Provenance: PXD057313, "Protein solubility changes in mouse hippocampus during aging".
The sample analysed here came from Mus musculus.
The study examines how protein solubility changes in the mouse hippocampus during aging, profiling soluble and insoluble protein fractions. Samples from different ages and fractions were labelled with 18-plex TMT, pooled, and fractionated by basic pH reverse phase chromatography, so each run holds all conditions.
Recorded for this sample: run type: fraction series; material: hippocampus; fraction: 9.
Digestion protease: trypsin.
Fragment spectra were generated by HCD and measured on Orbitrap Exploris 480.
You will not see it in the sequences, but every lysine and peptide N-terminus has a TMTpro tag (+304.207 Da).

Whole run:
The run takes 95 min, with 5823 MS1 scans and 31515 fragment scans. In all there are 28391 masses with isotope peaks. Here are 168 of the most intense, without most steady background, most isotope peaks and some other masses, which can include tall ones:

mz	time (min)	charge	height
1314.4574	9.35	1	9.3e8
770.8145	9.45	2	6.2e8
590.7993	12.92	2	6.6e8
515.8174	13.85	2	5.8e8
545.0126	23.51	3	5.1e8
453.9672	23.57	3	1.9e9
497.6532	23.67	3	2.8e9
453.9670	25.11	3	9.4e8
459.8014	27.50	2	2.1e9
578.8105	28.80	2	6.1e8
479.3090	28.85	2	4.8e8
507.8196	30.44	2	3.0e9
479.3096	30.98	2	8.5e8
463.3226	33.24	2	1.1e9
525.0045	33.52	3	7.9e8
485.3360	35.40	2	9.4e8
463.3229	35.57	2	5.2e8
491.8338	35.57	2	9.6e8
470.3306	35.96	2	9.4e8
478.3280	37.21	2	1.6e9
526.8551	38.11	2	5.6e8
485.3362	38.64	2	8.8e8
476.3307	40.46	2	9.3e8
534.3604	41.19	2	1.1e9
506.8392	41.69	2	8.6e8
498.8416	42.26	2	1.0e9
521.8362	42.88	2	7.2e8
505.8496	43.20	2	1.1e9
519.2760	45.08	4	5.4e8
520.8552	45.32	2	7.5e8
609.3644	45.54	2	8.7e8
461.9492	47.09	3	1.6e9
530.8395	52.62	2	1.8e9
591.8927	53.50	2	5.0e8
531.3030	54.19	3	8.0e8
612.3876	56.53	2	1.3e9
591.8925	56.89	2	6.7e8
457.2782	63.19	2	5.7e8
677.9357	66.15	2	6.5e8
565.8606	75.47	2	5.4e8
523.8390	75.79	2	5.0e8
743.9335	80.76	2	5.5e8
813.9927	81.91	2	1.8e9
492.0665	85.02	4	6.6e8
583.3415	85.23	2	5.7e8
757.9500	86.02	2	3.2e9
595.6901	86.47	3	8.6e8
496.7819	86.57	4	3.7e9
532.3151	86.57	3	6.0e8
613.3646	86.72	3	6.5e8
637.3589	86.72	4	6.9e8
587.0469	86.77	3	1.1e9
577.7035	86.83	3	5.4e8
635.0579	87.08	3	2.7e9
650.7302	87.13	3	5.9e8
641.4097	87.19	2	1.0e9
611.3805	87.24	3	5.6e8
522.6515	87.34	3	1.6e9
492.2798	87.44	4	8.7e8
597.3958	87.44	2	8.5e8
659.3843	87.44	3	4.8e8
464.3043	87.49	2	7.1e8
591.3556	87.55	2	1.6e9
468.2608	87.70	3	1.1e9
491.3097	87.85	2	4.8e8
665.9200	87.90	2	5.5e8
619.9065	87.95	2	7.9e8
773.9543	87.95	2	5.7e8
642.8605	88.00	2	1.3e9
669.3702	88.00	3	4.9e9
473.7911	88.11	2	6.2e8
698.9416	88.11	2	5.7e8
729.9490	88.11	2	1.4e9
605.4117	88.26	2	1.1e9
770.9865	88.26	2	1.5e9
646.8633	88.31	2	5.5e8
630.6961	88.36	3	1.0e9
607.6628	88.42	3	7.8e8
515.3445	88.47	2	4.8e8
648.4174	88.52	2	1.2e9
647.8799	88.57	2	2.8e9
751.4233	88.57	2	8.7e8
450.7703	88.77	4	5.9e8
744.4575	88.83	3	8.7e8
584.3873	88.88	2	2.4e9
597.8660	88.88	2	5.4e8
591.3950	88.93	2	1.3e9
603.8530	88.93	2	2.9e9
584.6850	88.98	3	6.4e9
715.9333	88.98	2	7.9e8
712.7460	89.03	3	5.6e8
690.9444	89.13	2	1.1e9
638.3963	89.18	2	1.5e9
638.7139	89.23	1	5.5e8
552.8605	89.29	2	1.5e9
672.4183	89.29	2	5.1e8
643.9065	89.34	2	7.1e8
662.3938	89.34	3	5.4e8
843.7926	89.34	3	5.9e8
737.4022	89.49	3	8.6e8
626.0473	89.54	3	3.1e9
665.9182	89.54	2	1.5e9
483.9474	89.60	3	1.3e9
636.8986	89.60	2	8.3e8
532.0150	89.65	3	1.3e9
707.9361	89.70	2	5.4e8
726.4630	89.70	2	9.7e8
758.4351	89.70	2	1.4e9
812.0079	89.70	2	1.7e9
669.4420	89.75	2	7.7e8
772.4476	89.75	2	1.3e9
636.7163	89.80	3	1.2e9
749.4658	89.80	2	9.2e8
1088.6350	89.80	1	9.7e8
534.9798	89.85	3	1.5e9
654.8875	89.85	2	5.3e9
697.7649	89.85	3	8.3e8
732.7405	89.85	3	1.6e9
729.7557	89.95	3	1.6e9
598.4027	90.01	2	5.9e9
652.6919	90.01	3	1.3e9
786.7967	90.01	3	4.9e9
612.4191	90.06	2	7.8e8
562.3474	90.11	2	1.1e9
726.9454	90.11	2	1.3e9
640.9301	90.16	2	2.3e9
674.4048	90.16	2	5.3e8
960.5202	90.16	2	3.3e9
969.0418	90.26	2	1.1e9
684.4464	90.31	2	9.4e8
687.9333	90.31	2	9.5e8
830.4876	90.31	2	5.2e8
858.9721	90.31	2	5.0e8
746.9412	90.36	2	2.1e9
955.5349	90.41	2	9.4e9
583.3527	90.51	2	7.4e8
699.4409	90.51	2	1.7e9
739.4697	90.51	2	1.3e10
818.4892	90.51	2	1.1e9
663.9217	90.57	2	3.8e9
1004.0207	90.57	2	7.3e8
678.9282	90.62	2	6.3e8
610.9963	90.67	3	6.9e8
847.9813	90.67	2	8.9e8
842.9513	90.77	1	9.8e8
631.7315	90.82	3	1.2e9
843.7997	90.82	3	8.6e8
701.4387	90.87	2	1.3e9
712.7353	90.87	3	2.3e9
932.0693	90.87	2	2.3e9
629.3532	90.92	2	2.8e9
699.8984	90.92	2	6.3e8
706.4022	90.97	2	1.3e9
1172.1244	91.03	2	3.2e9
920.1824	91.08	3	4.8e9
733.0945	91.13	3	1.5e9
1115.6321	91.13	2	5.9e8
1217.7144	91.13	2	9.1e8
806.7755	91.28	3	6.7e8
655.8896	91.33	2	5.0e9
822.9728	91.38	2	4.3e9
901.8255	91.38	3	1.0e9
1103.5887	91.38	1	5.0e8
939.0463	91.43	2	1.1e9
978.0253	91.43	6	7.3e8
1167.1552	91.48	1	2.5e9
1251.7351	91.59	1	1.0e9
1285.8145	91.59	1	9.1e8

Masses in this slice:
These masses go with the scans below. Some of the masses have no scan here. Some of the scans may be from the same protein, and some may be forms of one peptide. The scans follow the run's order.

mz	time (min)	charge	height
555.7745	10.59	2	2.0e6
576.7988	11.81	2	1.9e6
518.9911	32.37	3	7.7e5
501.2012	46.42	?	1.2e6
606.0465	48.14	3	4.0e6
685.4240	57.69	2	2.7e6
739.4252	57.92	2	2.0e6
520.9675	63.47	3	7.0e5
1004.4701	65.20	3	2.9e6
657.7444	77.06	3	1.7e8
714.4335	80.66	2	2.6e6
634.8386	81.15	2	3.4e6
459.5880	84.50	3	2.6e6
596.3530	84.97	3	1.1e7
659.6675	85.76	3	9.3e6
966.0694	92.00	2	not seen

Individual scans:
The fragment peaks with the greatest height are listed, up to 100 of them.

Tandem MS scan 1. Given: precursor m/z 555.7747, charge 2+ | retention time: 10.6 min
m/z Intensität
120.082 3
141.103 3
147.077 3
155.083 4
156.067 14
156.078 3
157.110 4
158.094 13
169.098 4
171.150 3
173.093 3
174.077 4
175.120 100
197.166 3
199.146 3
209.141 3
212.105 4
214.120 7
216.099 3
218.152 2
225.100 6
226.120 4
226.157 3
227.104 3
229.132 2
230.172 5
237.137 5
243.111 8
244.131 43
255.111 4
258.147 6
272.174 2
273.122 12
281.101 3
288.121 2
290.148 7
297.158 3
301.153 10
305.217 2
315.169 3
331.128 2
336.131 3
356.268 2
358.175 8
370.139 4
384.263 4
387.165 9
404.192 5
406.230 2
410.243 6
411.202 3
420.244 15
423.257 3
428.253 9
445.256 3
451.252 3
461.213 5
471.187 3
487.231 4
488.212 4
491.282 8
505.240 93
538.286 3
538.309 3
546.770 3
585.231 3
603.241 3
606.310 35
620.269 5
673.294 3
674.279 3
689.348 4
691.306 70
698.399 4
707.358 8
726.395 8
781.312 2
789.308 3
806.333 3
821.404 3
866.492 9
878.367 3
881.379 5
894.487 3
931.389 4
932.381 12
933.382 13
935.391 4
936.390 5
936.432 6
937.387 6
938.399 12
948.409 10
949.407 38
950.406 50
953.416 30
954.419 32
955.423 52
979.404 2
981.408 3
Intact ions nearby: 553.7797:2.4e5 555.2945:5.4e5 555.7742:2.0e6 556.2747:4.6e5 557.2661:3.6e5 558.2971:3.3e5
Proposed peptide: DADTNDR
Estimated probability: 99%
From: Synaptotagmin-3 (Syt3, O35681)
Matched peaks: y1-H2O = 157.110; y1-NH3 = 158.094; y1 = 175.120; TN internal = 216.099; y2-NH3 = 273.122; ADT internal = 288.121; y2 = 290.148; intact tag = 305.217; DTN internal = 331.128; y3-NH3 = 387.165; y3 = 404.192; b1 = 420.244; y4-H2O = 487.231; y4-NH3 = 488.212; b2 = 491.282; y4 = 505.240; precursor-H2O++ = 546.770; y5-NH3 = 603.241; b3 = 606.310; y5 = 620.269; y6-H2O = 673.294; y6-NH3 = 674.279; b4-H2O = 689.348; y6 = 691.306; b4 = 707.358; b5 = 821.404; b6 = 936.432

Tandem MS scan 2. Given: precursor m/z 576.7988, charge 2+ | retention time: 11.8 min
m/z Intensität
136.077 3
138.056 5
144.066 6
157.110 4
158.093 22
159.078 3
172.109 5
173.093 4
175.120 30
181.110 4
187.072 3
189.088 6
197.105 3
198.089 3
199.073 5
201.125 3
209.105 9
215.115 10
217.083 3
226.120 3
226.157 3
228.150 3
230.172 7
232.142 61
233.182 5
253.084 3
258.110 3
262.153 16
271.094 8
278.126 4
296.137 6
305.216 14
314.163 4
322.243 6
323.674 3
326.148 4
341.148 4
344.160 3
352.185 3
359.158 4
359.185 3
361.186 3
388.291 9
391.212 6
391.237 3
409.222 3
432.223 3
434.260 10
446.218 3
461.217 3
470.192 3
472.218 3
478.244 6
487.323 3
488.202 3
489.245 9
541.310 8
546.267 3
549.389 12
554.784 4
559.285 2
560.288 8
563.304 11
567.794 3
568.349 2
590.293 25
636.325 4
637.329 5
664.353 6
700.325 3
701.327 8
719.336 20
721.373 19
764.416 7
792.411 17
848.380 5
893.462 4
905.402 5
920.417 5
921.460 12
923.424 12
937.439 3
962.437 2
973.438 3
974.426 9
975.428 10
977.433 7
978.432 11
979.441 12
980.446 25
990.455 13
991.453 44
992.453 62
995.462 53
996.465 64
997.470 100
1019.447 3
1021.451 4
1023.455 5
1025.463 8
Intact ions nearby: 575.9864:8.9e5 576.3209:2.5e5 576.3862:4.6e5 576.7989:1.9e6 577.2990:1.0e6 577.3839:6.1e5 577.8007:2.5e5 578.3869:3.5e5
Proposed peptide: EETGAEGR
Estimated probability: 99%
From: Acetyl-coenzyme A synthetase, cytoplasmic (Acss2, Q9QXG4)
Matched peaks: y1-H2O = 157.110; y1-NH3 = 158.093; y1 = 175.120; y2-NH3 = 215.115; y2 = 232.142; GAE internal = 258.110; intact tag = 305.216; y3-NH3 = 344.160; ETGA internal = 359.158; y3 = 361.186; y4 = 432.223; b1 = 434.260; y5-NH3 = 472.218; y5 = 489.245; b2 = 563.304; precursor-H2O++ = 567.794; y6 = 590.293; b3 = 664.353; y7-H2O = 701.327; y7 = 719.336; b4 = 721.373; a5 = 764.416; b5 = 792.411; a6 = 893.462; b6 = 921.460

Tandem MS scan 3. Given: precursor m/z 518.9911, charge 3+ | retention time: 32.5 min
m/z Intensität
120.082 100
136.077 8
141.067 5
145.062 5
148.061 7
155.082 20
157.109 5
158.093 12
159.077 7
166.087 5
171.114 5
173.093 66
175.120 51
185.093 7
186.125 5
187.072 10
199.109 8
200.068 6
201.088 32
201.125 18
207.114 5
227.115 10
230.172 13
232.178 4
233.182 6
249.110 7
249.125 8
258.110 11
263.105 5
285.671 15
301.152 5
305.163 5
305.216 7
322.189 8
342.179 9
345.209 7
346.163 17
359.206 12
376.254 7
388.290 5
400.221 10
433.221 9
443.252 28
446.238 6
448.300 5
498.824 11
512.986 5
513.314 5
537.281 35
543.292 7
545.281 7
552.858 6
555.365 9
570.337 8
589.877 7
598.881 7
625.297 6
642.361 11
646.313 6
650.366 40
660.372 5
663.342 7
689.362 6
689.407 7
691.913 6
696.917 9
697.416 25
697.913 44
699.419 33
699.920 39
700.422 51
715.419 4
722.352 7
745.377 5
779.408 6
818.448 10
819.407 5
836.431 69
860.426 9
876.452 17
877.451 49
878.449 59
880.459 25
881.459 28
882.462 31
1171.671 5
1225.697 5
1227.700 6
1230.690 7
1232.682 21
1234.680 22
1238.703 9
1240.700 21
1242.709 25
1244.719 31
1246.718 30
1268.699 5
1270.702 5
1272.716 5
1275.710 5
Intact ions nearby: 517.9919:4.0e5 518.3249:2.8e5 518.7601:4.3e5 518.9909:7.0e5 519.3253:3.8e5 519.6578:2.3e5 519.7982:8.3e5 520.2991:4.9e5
Proposed peptide: KGTTISPSR
Estimated probability: 85%
From: Tau-tubulin kinase 1 (Ttbk1, Q6PCN3)
Matched peaks: y1-H2O = 157.109; y1-NH3 = 158.093; y1 = 175.120; intact tag = 305.216; y3-NH3 = 342.179; y3 = 359.206; y4 = 446.238; b3++ = 448.300; b4++ = 498.824; precursor-H2O+++ = 512.986; precursor-NH3+++ = 513.314; b5++ = 555.365; b6-H2O++ = 589.877; b6++ = 598.881; y6-H2O = 642.361; y6 = 660.372; y8 = 818.448

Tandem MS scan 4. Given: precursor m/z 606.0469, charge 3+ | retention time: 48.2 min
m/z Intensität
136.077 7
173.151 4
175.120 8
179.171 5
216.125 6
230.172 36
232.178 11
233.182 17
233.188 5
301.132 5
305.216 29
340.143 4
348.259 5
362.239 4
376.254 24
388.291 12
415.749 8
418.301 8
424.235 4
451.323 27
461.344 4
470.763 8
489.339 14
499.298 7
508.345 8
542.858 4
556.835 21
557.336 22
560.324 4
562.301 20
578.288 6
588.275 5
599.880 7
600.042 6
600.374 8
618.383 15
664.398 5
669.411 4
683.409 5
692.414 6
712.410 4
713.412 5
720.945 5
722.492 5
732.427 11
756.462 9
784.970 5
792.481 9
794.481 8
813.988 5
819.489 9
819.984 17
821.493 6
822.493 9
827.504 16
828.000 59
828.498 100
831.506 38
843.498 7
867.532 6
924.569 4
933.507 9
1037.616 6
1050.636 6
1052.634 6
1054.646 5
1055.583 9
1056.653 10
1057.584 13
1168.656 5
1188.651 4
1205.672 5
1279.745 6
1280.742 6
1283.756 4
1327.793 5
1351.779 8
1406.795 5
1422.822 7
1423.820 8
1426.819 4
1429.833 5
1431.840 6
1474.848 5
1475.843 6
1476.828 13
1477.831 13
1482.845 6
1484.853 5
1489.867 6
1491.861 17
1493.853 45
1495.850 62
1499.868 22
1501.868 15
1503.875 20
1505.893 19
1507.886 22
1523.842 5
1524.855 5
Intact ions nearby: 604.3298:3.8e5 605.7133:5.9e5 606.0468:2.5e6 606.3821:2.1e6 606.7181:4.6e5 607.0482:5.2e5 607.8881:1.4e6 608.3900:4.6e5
Proposed peptide: ALENSNKK
Estimated probability: 90%
From: Girdin (Ccdc88a, Q5SNZ0)
Matched peaks: intact tag = 305.216; a1 = 348.259; b1 = 376.254; y1 = 451.323; a2 = 461.344; b2 = 489.339; y4++ = 542.858; y5++ = 599.880; precursor-H2O+++ = 600.042; precursor-NH3+++ = 600.374; b3 = 618.383; y6++ = 664.398; b7++ = 683.409; y7++ = 720.945; b4 = 732.427; b6 = 933.507; y6 = 1327.793

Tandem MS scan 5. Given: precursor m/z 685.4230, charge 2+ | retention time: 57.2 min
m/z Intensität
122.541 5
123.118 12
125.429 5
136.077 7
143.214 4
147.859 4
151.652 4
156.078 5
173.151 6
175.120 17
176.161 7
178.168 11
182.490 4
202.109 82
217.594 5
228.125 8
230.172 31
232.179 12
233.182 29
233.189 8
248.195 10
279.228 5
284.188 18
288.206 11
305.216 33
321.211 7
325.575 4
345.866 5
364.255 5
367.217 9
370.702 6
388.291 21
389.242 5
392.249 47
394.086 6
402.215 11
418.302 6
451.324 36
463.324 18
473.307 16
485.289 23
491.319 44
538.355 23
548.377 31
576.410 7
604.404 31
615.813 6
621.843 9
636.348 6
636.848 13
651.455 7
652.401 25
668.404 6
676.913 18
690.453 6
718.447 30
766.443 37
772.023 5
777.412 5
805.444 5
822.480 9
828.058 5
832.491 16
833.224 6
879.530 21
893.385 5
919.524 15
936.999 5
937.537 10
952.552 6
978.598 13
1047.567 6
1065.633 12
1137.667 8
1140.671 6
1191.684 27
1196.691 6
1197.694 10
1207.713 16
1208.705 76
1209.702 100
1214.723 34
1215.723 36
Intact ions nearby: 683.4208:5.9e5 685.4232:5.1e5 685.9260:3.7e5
Proposed peptide: SVLNNSK
Estimated probability: 99%
From: Girdin (Ccdc88a, Q5SNZ0)
Matched peaks: intact tag = 305.216; a1 = 364.255; b1 = 392.249; y1 = 451.324; a2 = 463.324; b2-H2O = 473.307; b2 = 491.319; y2 = 538.355; a3 = 576.410; b3 = 604.404; y3 = 652.401; precursor-NH3++ = 676.913; a4 = 690.453; b4 = 718.447; y4 = 766.443; b5 = 832.491; y5 = 879.530; b6 = 919.524; y6 = 978.598

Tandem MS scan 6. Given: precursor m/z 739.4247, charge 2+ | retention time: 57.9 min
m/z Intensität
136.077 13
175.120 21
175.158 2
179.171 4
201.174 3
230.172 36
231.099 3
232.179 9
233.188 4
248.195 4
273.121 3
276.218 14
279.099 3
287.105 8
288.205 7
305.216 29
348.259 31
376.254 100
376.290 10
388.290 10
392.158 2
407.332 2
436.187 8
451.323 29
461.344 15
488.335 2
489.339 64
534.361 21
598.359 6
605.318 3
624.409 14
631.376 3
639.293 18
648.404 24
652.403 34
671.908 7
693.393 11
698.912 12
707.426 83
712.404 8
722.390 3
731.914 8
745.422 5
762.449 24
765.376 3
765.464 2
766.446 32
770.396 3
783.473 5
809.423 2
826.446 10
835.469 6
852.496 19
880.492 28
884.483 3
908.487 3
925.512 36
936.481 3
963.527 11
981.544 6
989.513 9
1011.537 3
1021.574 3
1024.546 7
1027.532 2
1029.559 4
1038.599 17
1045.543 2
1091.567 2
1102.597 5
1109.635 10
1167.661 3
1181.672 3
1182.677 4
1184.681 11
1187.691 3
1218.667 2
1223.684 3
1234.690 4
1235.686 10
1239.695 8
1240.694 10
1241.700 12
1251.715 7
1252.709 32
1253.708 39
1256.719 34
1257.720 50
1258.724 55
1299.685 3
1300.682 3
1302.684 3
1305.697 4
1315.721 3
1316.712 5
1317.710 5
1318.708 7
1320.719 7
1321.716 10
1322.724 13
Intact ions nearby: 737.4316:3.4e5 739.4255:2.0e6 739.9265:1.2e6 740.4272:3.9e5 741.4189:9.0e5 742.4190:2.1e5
Proposed peptide: AIYNNM(+15.99)K
Estimated probability: 99%
From: Sarcoplasmic/endoplasmic reticulum calcium ATPase 2 (Atp2a2, O55143) (or a close relative)
Matched peaks: imm Y = 136.077; intact tag = 305.216; a1 = 348.259; b1 = 376.254; YNN internal = 392.158; y1 = 451.323; a2 = 461.344; b2 = 489.339; y2-CH4SO = 534.361; y2 = 598.359; a3 = 624.409; y3-CH4SO = 648.404; b3 = 652.403; precursor-CH4SO++ = 707.426; y3 = 712.404; y4-CH4SO = 762.449; b4 = 766.446; y4-NH3 = 809.423; y4 = 826.446; a5 = 852.496; b5 = 880.492; y5-CH4SO = 925.512; b6-CH4SO = 963.527; y5 = 989.513; b6 = 1027.532; y6-CH4SO = 1038.599; y6 = 1102.597

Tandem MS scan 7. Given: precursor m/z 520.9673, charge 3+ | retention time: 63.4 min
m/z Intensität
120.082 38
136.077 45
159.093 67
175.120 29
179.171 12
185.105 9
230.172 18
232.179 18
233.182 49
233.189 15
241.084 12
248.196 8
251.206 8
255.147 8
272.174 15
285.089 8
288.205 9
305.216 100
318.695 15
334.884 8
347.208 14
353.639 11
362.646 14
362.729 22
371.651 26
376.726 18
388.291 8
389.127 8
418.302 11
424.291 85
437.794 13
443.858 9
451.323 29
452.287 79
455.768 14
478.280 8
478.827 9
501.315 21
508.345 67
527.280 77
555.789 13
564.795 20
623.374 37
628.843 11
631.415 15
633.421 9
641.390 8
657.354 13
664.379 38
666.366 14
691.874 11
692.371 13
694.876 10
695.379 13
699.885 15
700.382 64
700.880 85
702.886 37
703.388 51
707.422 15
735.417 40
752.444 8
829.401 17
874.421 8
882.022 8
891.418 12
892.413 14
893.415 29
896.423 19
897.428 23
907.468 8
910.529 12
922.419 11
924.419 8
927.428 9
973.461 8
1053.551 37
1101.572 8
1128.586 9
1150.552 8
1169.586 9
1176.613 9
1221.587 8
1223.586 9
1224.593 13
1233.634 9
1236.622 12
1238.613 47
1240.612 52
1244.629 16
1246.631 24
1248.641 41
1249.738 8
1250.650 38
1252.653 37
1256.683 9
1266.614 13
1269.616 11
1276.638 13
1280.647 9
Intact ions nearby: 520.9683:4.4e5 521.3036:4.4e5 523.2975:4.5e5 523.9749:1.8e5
Proposed peptide: RGYAWDGK
Estimated probability: 85%
From: Gamma-aminobutyric acid receptor subunit alpha-1 (Gabra1, P62812)
Matched peaks: imm Y = 136.077; imm W = 159.093; intact tag = 305.216; b4++ = 376.726; y1 = 451.323; b2-NH3 = 501.315; y2 = 508.345; b6++ = 527.280; b7++ = 555.789; y3 = 623.374; b3-NH3 = 664.379; b4-NH3 = 735.417; b4 = 752.444; b6 = 1053.551

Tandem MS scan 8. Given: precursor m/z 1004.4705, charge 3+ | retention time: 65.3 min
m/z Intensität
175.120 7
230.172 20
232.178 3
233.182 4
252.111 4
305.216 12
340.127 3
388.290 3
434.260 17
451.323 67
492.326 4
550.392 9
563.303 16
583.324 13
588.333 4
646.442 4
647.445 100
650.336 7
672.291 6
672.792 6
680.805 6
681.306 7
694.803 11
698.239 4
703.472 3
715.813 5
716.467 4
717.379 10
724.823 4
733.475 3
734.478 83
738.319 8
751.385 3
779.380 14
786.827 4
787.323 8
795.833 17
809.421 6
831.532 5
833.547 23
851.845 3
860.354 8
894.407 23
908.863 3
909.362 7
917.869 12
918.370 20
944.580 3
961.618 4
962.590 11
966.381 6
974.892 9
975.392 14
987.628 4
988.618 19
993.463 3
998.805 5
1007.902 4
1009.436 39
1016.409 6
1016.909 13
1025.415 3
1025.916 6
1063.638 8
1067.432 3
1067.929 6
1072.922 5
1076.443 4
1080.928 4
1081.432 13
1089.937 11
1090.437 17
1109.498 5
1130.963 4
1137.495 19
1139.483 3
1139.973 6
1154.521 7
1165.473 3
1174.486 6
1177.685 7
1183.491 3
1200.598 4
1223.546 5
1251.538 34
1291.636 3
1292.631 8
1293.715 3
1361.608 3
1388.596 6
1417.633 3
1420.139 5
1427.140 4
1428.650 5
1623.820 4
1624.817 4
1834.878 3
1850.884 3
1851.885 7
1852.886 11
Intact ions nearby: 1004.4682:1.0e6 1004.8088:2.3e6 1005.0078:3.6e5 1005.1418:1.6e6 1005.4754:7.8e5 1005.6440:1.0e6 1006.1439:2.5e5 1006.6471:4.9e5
Proposed peptide: EESEDDQNHSDEDNTEVSPVK
Estimated probability: 99%
From: Ras-specific guanine nucleotide-releasing factor 1 (Rasgrf1, P27671)
Matched peaks: NH internal = 252.111; intact tag = 305.216; HSD internal = 340.127; b1 = 434.260; y1 = 451.323; y2 = 550.392; b2 = 563.303; y3 = 647.445; b3 = 650.336; b9++ = 694.803; y4-H2O = 716.467; y4 = 734.478; b10++ = 738.319; a4 = 751.385; b4 = 779.380; b11-H2O++ = 786.827; b11-NH3++ = 787.323; b11++ = 795.833; y5 = 833.547; b12-NH3++ = 851.845; b12++ = 860.354; b5 = 894.407; b13-H2O++ = 908.863; b13-NH3++ = 909.362; b13++ = 917.869; b13++ iso1 = 918.370; y6-H2O = 944.580; y6 = 962.590; b14-NH3++ = 966.381; b14++ = 974.892; b14++ iso1 = 975.392; precursor-NH3+++ = 998.805; b6 = 1009.436; b15-H2O++ = 1016.409; b15-NH3++ = 1016.909; b15++ = 1025.415; b15++ iso1 = 1025.916; y7 = 1063.638; b16-H2O++ = 1080.928; b16-NH3++ = 1081.432; b16++ = 1089.937; b16++ iso1 = 1090.437; a7 = 1109.498; b17-NH3++ = 1130.963; b7 = 1137.495; y8 = 1177.685; a8 = 1223.546; b8 = 1251.538; b9 = 1388.596; y12 = 1623.820; y12 iso1 = 1624.817

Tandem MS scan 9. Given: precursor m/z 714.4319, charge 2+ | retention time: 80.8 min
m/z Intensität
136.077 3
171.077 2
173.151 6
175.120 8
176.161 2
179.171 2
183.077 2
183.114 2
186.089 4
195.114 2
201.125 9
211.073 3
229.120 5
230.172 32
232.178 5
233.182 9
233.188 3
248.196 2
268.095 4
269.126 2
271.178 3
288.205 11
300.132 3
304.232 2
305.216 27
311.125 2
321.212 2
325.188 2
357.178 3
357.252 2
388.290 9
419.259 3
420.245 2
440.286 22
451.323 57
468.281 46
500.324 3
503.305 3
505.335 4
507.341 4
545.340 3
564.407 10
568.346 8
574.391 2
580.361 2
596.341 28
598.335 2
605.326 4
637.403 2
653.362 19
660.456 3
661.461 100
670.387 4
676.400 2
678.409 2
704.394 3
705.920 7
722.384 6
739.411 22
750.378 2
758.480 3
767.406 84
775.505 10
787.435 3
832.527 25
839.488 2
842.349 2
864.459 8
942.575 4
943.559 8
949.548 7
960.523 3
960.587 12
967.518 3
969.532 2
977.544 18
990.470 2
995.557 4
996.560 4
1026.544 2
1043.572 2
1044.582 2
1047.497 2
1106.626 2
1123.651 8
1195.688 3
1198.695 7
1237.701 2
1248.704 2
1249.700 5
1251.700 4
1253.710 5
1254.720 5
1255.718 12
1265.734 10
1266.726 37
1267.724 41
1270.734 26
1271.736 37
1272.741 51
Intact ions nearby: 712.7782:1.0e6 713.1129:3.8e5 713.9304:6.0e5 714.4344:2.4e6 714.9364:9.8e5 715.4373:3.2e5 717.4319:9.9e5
Proposed peptide: YQGNPLK
Estimated probability: 99%
From: Attractin (Atrn, Q9WU60)
Matched peaks: imm Y = 136.077; QG internal = 186.089; GNP internal = 269.126; QGN internal = 300.132; intact tag = 305.216; NPL internal = 325.188; a1 = 440.286; y1 = 451.323; b1 = 468.281; y2 = 564.407; a2 = 568.346; b2 = 596.341; b3 = 653.362; y3 = 661.461; precursor-NH3++ = 705.920; a4 = 739.411; b4-NH3 = 750.378; y4-NH3 = 758.480; b4 = 767.406; y4 = 775.505; y5 = 832.527; b5 = 864.459; y6-NH3 = 943.559; a6 = 949.548; b6-NH3 = 960.523; y6 = 960.587; b6 = 977.544

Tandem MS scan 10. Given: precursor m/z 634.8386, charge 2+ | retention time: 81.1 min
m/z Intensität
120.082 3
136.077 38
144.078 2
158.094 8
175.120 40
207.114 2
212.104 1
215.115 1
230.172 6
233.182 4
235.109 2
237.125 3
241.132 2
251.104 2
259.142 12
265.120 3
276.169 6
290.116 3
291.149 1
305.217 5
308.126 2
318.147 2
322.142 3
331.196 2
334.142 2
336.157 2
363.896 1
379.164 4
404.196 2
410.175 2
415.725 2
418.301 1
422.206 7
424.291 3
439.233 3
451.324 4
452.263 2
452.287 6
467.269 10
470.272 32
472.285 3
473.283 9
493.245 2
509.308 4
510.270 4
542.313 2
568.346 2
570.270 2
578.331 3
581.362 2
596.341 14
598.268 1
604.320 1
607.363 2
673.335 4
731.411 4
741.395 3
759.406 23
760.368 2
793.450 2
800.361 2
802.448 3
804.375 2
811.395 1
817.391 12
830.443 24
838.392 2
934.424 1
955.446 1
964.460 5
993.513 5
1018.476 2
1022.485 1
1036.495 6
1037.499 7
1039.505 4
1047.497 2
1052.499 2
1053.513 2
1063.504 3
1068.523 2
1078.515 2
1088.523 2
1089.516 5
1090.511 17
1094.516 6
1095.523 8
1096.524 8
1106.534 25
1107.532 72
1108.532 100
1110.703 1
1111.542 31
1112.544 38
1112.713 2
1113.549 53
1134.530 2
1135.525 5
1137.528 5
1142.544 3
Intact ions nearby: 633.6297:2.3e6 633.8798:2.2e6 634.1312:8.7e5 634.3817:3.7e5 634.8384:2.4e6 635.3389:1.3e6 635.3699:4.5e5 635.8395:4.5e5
Proposed peptide: FGSYAYTR
Estimated probability: 99%
From: Gamma-aminobutyric acid receptor subunit alpha-1 (Gabra1, P62812)
Matched peaks: imm F = 120.082; imm Y = 136.077; y1-NH3 = 158.094; y1 = 175.120; y2-NH3 = 259.142; y2 = 276.169; GSY-H2O internal = 290.116; intact tag = 305.217; GSY internal = 308.126; AYT-H2O internal = 318.147; SYA internal = 322.142; AYT internal = 336.157; GSYA internal = 379.164; y3-NH3 = 422.206; a1 = 424.291; y3 = 439.233; b1 = 452.287; y4-NH3 = 493.245; b2 = 509.308; y4 = 510.270; a3 = 568.346; b3-H2O = 578.331; b3 = 596.341; y5 = 673.335; a4 = 731.411; b4-H2O = 741.395; b4 = 759.406; y6 = 760.368; y7-NH3 = 800.361; a5 = 802.448; y7 = 817.391; b5 = 830.443; b6 = 993.513

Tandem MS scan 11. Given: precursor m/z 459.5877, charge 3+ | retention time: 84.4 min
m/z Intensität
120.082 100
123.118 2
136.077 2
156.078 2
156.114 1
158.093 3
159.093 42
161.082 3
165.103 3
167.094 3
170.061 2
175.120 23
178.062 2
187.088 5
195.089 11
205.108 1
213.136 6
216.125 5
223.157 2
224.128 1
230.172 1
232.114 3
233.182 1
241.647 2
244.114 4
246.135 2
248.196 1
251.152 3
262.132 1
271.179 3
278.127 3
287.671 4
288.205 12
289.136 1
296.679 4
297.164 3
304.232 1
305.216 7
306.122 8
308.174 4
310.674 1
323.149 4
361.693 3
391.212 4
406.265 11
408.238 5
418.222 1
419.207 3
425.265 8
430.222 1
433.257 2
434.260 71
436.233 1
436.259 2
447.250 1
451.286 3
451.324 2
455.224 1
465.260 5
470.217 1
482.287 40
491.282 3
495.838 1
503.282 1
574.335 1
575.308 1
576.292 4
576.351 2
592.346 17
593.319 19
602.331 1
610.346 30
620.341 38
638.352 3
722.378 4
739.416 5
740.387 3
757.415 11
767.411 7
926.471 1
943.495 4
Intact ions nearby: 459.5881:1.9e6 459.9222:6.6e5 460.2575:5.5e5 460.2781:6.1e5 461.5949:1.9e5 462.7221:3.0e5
Proposed peptide: EWFQGHLR
Estimated probability: 99%
From: Myogenesis-regulating glycosidase (Myorg, Q69ZQ1)
Matched peaks: imm F = 120.082; y1-NH3 = 158.093; imm W = 159.093; GH-CO internal = 167.094; y1 = 175.120; GH internal = 195.089; y3++ = 213.136; HL-CO internal = 223.157; y4++ = 241.647; HL internal = 251.152; y2-NH3 = 271.179; y2 = 288.205; y5-NH3++ = 297.164; intact tag = 305.216; GHL internal = 308.174; QGH internal = 323.149; a1 = 406.265; y3-NH3 = 408.238; y3 = 425.265; b1 = 434.260; QGHL internal = 436.233; y4-NH3 = 465.260; FQGH internal = 470.217; y4 = 482.287; a2 = 592.346; y5-NH3 = 593.319; b2-H2O = 602.331; y5 = 610.346; b2 = 620.341; a3 = 739.416; y6-NH3 = 740.387; y6 = 757.415; b3 = 767.411; y7-NH3 = 926.471; y7 = 943.495

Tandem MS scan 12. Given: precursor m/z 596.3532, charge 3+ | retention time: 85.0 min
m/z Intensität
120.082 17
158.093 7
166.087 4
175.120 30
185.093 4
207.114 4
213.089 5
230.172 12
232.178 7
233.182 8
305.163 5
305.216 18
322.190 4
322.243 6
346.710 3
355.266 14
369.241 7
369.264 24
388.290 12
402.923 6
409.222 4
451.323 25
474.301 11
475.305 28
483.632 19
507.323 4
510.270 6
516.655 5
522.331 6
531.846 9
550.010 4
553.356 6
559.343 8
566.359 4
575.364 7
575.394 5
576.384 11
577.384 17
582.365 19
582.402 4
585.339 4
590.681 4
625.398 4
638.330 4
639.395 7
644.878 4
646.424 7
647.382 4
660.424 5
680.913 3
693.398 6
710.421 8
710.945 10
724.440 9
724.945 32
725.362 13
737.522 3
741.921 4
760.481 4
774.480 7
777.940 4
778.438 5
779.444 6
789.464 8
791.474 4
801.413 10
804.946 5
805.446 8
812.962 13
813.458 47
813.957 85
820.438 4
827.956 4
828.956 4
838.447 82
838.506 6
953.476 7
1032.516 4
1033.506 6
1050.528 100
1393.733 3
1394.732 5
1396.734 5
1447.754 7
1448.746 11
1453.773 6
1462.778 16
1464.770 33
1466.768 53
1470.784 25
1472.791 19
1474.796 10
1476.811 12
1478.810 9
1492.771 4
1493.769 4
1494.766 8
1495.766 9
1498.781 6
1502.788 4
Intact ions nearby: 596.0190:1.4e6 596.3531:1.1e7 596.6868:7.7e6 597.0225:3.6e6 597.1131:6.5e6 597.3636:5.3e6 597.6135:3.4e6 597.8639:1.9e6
Proposed peptide: KPDISQTSFR
Estimated probability: 99%
From: RING-type E3 ubiquitin-protein ligase PPIL2 (Ppil2, Q9D787)
Matched peaks: imm F = 120.082; y1-NH3 = 158.093; y1 = 175.120; y2-NH3 = 305.163; intact tag = 305.216; y2 = 322.190; b1++ = 369.264; y3 = 409.222; b3++ = 475.305; y4 = 510.270; b4++ = 531.846; b5-H2O++ = 566.359; b5++ = 575.364; precursor-NH3+++ = 590.681; y5 = 638.330; b6++ = 639.395; b7-H2O++ = 680.913; y6 = 725.362; b1 = 737.522; y7-H2O = 820.438; y7 = 838.447; y8 = 953.476; y9-H2O = 1032.516; y9-NH3 = 1033.506; y9 = 1050.528

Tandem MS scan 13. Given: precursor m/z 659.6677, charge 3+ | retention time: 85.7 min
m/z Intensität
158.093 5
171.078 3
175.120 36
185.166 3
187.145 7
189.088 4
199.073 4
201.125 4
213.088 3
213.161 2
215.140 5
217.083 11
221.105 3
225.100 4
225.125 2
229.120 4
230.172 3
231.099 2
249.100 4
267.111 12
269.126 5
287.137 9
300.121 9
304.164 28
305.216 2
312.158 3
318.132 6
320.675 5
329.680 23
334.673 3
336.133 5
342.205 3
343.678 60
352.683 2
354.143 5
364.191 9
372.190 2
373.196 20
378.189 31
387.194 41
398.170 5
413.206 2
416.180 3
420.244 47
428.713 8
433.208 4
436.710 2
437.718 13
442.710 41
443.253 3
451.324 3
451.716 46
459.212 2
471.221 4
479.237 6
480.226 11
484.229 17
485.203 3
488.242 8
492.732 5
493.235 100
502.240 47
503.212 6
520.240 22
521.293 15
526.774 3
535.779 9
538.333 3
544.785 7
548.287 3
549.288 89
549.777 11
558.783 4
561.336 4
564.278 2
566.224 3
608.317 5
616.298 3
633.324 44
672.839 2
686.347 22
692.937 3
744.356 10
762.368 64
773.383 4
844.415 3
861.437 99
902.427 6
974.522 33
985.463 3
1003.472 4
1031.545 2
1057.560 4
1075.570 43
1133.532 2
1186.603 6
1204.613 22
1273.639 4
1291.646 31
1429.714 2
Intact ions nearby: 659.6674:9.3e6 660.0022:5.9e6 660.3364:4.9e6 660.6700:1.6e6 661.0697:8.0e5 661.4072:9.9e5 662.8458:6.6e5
Proposed peptide: DEHSETIVELSEER
Estimated probability: 99%
From: Girdin (Ccdc88a, Q5SNZ0)
Matched peaks: y1-NH3 = 158.093; y1 = 175.120; IV-CO internal = 185.166; TI-CO internal = 187.145; SE-CO internal = 189.088; SE-H2O internal = 199.073; LS internal = 201.125; ET-H2O internal = 213.088; IV internal = 213.161; TI internal = 215.140; SE internal = 217.083; HS internal = 225.100; VE internal = 229.120; ET internal = 231.099; EH-H2O internal = 249.100; EH internal = 267.111; y2-NH3 = 287.137; SET-H2O internal = 300.121; y2 = 304.164; intact tag = 305.216; SET internal = 318.132; b3-H2O++ = 334.673; EHS-H2O internal = 336.133; IVE internal = 342.205; b3++ = 343.678; EHS internal = 354.143; b4-H2O++ = 378.189; b4++ = 387.194; y3-NH3 = 416.180; b1 = 420.244; y3 = 433.208; b5-H2O++ = 442.710; ETIV internal = 443.253; b5++ = 451.716; ELSE internal = 459.212; b6-H2O++ = 493.235; b6++ = 502.240; y4-NH3 = 503.212; y4 = 520.240; a2 = 521.293; b2 = 549.288; b7-H2O++ = 549.777; b7++ = 558.783; b8++ = 608.317; y5-NH3 = 616.298; y5 = 633.324; b9++ = 672.839; b3 = 686.347; y6-H2O = 744.356; y6 = 762.368; b4 = 773.383; y7-NH3 = 844.415; y7 = 861.437; b5 = 902.427; y8 = 974.522; b6-H2O = 985.463; b6 = 1003.472; y9-H2O = 1057.560; y9 = 1075.570; y10-H2O = 1186.603; y10 = 1204.613; y11-H2O = 1273.639; y11 = 1291.646

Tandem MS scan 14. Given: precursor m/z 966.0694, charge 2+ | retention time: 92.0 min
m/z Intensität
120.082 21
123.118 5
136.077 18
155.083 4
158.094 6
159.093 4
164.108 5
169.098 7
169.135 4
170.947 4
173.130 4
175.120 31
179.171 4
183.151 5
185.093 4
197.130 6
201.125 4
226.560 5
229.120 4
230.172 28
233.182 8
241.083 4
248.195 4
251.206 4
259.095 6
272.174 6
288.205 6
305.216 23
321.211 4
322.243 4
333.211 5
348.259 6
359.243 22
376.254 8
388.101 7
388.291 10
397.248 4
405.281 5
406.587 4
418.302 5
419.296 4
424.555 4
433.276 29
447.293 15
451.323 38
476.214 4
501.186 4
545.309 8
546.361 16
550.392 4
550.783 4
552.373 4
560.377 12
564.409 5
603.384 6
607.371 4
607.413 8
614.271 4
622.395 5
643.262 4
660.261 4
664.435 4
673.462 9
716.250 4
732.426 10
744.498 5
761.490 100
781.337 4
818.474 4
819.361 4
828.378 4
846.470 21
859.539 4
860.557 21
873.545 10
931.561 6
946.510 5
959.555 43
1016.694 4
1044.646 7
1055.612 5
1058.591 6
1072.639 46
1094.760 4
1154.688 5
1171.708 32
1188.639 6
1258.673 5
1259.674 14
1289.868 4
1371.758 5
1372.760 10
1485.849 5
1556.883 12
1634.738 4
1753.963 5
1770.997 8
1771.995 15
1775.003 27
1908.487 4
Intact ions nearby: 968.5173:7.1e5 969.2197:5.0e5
Proposed peptide: AALLAELASLEADALR
Estimated probability: 99%
From: UDP-N-acetylhexosamine pyrophosphorylase-like protein 1 (Uap1l1, Q3TW96)
Matched peaks: y1-NH3 = 158.094; y1 = 175.120; y2 = 288.205; intact tag = 305.216; a1 = 348.259; y3 = 359.243; b1 = 376.254; a2 = 419.296; b2 = 447.293; y5 = 545.309; b3 = 560.377; b4 = 673.462; b5 = 744.498; b6 = 873.545; y10 = 1058.591; y12 = 1258.673; y13 = 1371.758

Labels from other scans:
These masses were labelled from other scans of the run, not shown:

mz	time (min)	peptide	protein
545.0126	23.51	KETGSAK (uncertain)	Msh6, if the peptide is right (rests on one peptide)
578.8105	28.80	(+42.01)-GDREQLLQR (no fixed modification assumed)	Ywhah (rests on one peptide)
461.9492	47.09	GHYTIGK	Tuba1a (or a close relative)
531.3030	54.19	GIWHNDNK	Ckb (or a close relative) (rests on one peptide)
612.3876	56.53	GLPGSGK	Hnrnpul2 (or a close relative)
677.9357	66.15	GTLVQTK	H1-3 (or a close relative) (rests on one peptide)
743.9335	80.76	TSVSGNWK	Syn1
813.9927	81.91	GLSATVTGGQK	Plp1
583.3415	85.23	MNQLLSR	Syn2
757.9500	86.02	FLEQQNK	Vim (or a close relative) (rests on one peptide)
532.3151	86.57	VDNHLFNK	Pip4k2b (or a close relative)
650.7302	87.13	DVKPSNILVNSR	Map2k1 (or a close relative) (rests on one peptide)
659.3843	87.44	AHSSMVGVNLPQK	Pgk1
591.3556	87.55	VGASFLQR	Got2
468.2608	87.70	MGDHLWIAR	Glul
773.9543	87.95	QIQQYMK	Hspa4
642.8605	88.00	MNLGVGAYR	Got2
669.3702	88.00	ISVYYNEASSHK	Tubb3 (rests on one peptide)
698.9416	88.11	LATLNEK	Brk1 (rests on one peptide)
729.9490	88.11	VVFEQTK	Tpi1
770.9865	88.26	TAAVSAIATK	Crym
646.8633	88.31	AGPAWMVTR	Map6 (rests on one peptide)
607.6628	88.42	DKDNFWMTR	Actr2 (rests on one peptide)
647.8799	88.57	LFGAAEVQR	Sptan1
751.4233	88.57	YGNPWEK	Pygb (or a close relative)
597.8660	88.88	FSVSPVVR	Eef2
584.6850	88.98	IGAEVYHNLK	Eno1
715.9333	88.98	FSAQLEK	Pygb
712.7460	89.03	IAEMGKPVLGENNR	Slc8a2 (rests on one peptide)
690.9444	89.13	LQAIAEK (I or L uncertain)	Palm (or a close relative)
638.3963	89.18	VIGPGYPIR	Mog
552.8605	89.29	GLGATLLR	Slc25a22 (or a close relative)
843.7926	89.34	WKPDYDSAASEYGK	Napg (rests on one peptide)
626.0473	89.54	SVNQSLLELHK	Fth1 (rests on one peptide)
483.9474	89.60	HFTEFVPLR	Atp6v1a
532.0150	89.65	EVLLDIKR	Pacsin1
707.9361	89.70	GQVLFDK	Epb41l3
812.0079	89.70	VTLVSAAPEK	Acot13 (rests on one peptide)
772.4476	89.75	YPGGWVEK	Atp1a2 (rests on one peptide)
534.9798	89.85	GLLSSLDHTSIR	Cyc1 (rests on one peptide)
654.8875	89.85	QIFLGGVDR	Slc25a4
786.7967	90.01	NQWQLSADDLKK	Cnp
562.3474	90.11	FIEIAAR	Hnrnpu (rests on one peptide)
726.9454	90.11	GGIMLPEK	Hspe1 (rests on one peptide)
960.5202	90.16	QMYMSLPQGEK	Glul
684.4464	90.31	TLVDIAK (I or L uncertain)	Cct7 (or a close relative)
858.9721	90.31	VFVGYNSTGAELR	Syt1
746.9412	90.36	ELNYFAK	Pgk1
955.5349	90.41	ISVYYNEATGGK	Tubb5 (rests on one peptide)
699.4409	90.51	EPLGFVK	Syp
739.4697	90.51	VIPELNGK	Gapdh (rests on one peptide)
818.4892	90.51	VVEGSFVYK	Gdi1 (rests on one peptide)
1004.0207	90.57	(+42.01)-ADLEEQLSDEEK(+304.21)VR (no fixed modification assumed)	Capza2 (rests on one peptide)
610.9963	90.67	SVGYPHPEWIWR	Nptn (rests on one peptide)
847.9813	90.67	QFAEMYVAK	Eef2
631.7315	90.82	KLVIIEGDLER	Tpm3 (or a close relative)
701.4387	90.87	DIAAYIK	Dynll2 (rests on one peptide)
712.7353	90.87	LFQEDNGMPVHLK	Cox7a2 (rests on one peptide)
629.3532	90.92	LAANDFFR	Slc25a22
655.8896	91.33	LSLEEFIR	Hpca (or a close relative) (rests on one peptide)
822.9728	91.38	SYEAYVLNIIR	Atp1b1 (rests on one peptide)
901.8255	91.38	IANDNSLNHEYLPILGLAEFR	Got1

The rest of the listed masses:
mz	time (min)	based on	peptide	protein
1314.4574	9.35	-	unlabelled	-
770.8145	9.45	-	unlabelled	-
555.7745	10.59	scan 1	DADTNDR	Syt3
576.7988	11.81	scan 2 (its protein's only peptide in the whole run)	EETGAEGR	Acss2 (rests on one peptide)
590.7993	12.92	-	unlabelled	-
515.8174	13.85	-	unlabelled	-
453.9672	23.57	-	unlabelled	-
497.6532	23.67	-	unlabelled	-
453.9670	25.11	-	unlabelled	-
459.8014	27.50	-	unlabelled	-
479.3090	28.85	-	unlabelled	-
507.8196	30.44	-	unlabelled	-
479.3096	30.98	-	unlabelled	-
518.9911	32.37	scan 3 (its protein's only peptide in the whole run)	KGTTISPSR	Ttbk1 (rests on one peptide)
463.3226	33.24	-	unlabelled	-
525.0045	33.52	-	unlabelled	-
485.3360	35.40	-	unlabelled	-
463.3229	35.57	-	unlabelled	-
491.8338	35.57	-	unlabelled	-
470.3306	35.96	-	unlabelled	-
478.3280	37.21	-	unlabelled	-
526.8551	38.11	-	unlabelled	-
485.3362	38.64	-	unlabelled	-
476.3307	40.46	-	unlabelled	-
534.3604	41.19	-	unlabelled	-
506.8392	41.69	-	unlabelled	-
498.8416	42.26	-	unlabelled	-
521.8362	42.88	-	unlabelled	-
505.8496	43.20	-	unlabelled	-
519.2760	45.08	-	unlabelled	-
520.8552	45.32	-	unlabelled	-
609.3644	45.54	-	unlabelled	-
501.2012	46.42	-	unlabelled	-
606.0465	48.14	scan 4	ALENSNKK	Ccdc88a
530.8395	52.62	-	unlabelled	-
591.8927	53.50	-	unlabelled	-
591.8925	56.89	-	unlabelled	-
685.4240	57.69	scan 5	SVLNNSK	Ccdc88a
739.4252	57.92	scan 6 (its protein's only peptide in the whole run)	AIYNNM(+15.99)K	Atp2a2 (or a close relative) (rests on one peptide)
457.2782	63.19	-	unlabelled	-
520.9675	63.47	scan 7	RGYAWDGK	Gabra1
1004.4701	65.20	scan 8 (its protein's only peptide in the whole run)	EESEDDQNHSDEDNTEVSPVK	Rasgrf1 (rests on one peptide)
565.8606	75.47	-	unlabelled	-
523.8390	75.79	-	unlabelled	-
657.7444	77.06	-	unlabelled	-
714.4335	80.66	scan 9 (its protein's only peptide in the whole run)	YQGNPLK	Atrn (rests on one peptide)
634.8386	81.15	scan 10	FGSYAYTR	Gabra1
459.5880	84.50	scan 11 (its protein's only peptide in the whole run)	EWFQGHLR	Myorg (rests on one peptide)
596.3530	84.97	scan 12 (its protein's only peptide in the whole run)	KPDISQTSFR	Ppil2 (rests on one peptide)
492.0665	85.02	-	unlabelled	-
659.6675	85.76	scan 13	DEHSETIVELSEER	Ccdc88a
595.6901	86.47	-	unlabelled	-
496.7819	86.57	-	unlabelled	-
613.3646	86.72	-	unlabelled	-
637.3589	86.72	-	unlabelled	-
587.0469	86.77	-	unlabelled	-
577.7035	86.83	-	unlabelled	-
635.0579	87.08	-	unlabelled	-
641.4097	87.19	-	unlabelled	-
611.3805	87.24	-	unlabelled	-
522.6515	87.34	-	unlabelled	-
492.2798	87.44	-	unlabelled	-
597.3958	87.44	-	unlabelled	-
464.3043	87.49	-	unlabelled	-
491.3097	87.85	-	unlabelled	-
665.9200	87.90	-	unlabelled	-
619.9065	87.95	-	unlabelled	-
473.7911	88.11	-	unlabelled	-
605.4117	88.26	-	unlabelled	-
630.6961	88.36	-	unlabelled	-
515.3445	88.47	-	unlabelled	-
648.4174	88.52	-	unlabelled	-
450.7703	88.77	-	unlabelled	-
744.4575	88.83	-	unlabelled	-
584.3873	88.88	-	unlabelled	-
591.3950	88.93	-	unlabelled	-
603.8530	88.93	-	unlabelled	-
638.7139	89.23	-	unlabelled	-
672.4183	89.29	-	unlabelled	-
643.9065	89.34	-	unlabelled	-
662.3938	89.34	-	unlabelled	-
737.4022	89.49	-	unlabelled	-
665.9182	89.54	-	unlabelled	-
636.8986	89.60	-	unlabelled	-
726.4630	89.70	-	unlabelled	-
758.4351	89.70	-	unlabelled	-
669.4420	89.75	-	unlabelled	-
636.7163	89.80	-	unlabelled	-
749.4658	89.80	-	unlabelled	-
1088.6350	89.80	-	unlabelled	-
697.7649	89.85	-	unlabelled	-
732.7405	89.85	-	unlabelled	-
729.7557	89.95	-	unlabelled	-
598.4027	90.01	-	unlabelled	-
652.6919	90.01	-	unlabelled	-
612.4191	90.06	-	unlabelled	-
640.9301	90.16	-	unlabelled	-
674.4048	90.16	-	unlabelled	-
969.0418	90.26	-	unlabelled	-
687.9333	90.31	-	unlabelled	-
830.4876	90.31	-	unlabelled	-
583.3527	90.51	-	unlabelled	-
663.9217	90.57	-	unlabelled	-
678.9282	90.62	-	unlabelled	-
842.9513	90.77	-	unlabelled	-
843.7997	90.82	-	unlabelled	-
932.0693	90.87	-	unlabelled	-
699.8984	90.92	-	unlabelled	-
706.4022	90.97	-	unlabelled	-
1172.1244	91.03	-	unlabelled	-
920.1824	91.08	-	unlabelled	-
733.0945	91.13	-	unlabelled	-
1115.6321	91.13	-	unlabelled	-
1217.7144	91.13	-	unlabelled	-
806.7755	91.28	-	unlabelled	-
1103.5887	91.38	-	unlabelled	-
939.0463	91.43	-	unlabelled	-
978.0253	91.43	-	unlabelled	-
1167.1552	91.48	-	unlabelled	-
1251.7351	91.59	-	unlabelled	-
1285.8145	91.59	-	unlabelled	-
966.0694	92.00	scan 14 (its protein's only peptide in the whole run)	AALLAELASLEADALR	Uap1l1 (rests on one peptide)

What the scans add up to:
- Scans 4, 5 and 13: 3 peptides of Girdin (Ccdc88a, Q5SNZ0). These scans cover residues 205-218, 771-778 and 1273-1279 of its 1873 residues.
- Scans 7 and 10: 2 peptides of Gamma-aminobutyric acid receptor subunit alpha-1 (Gabra1, P62812). These scans cover residues 183-190 and 339-346 of its 455 residues.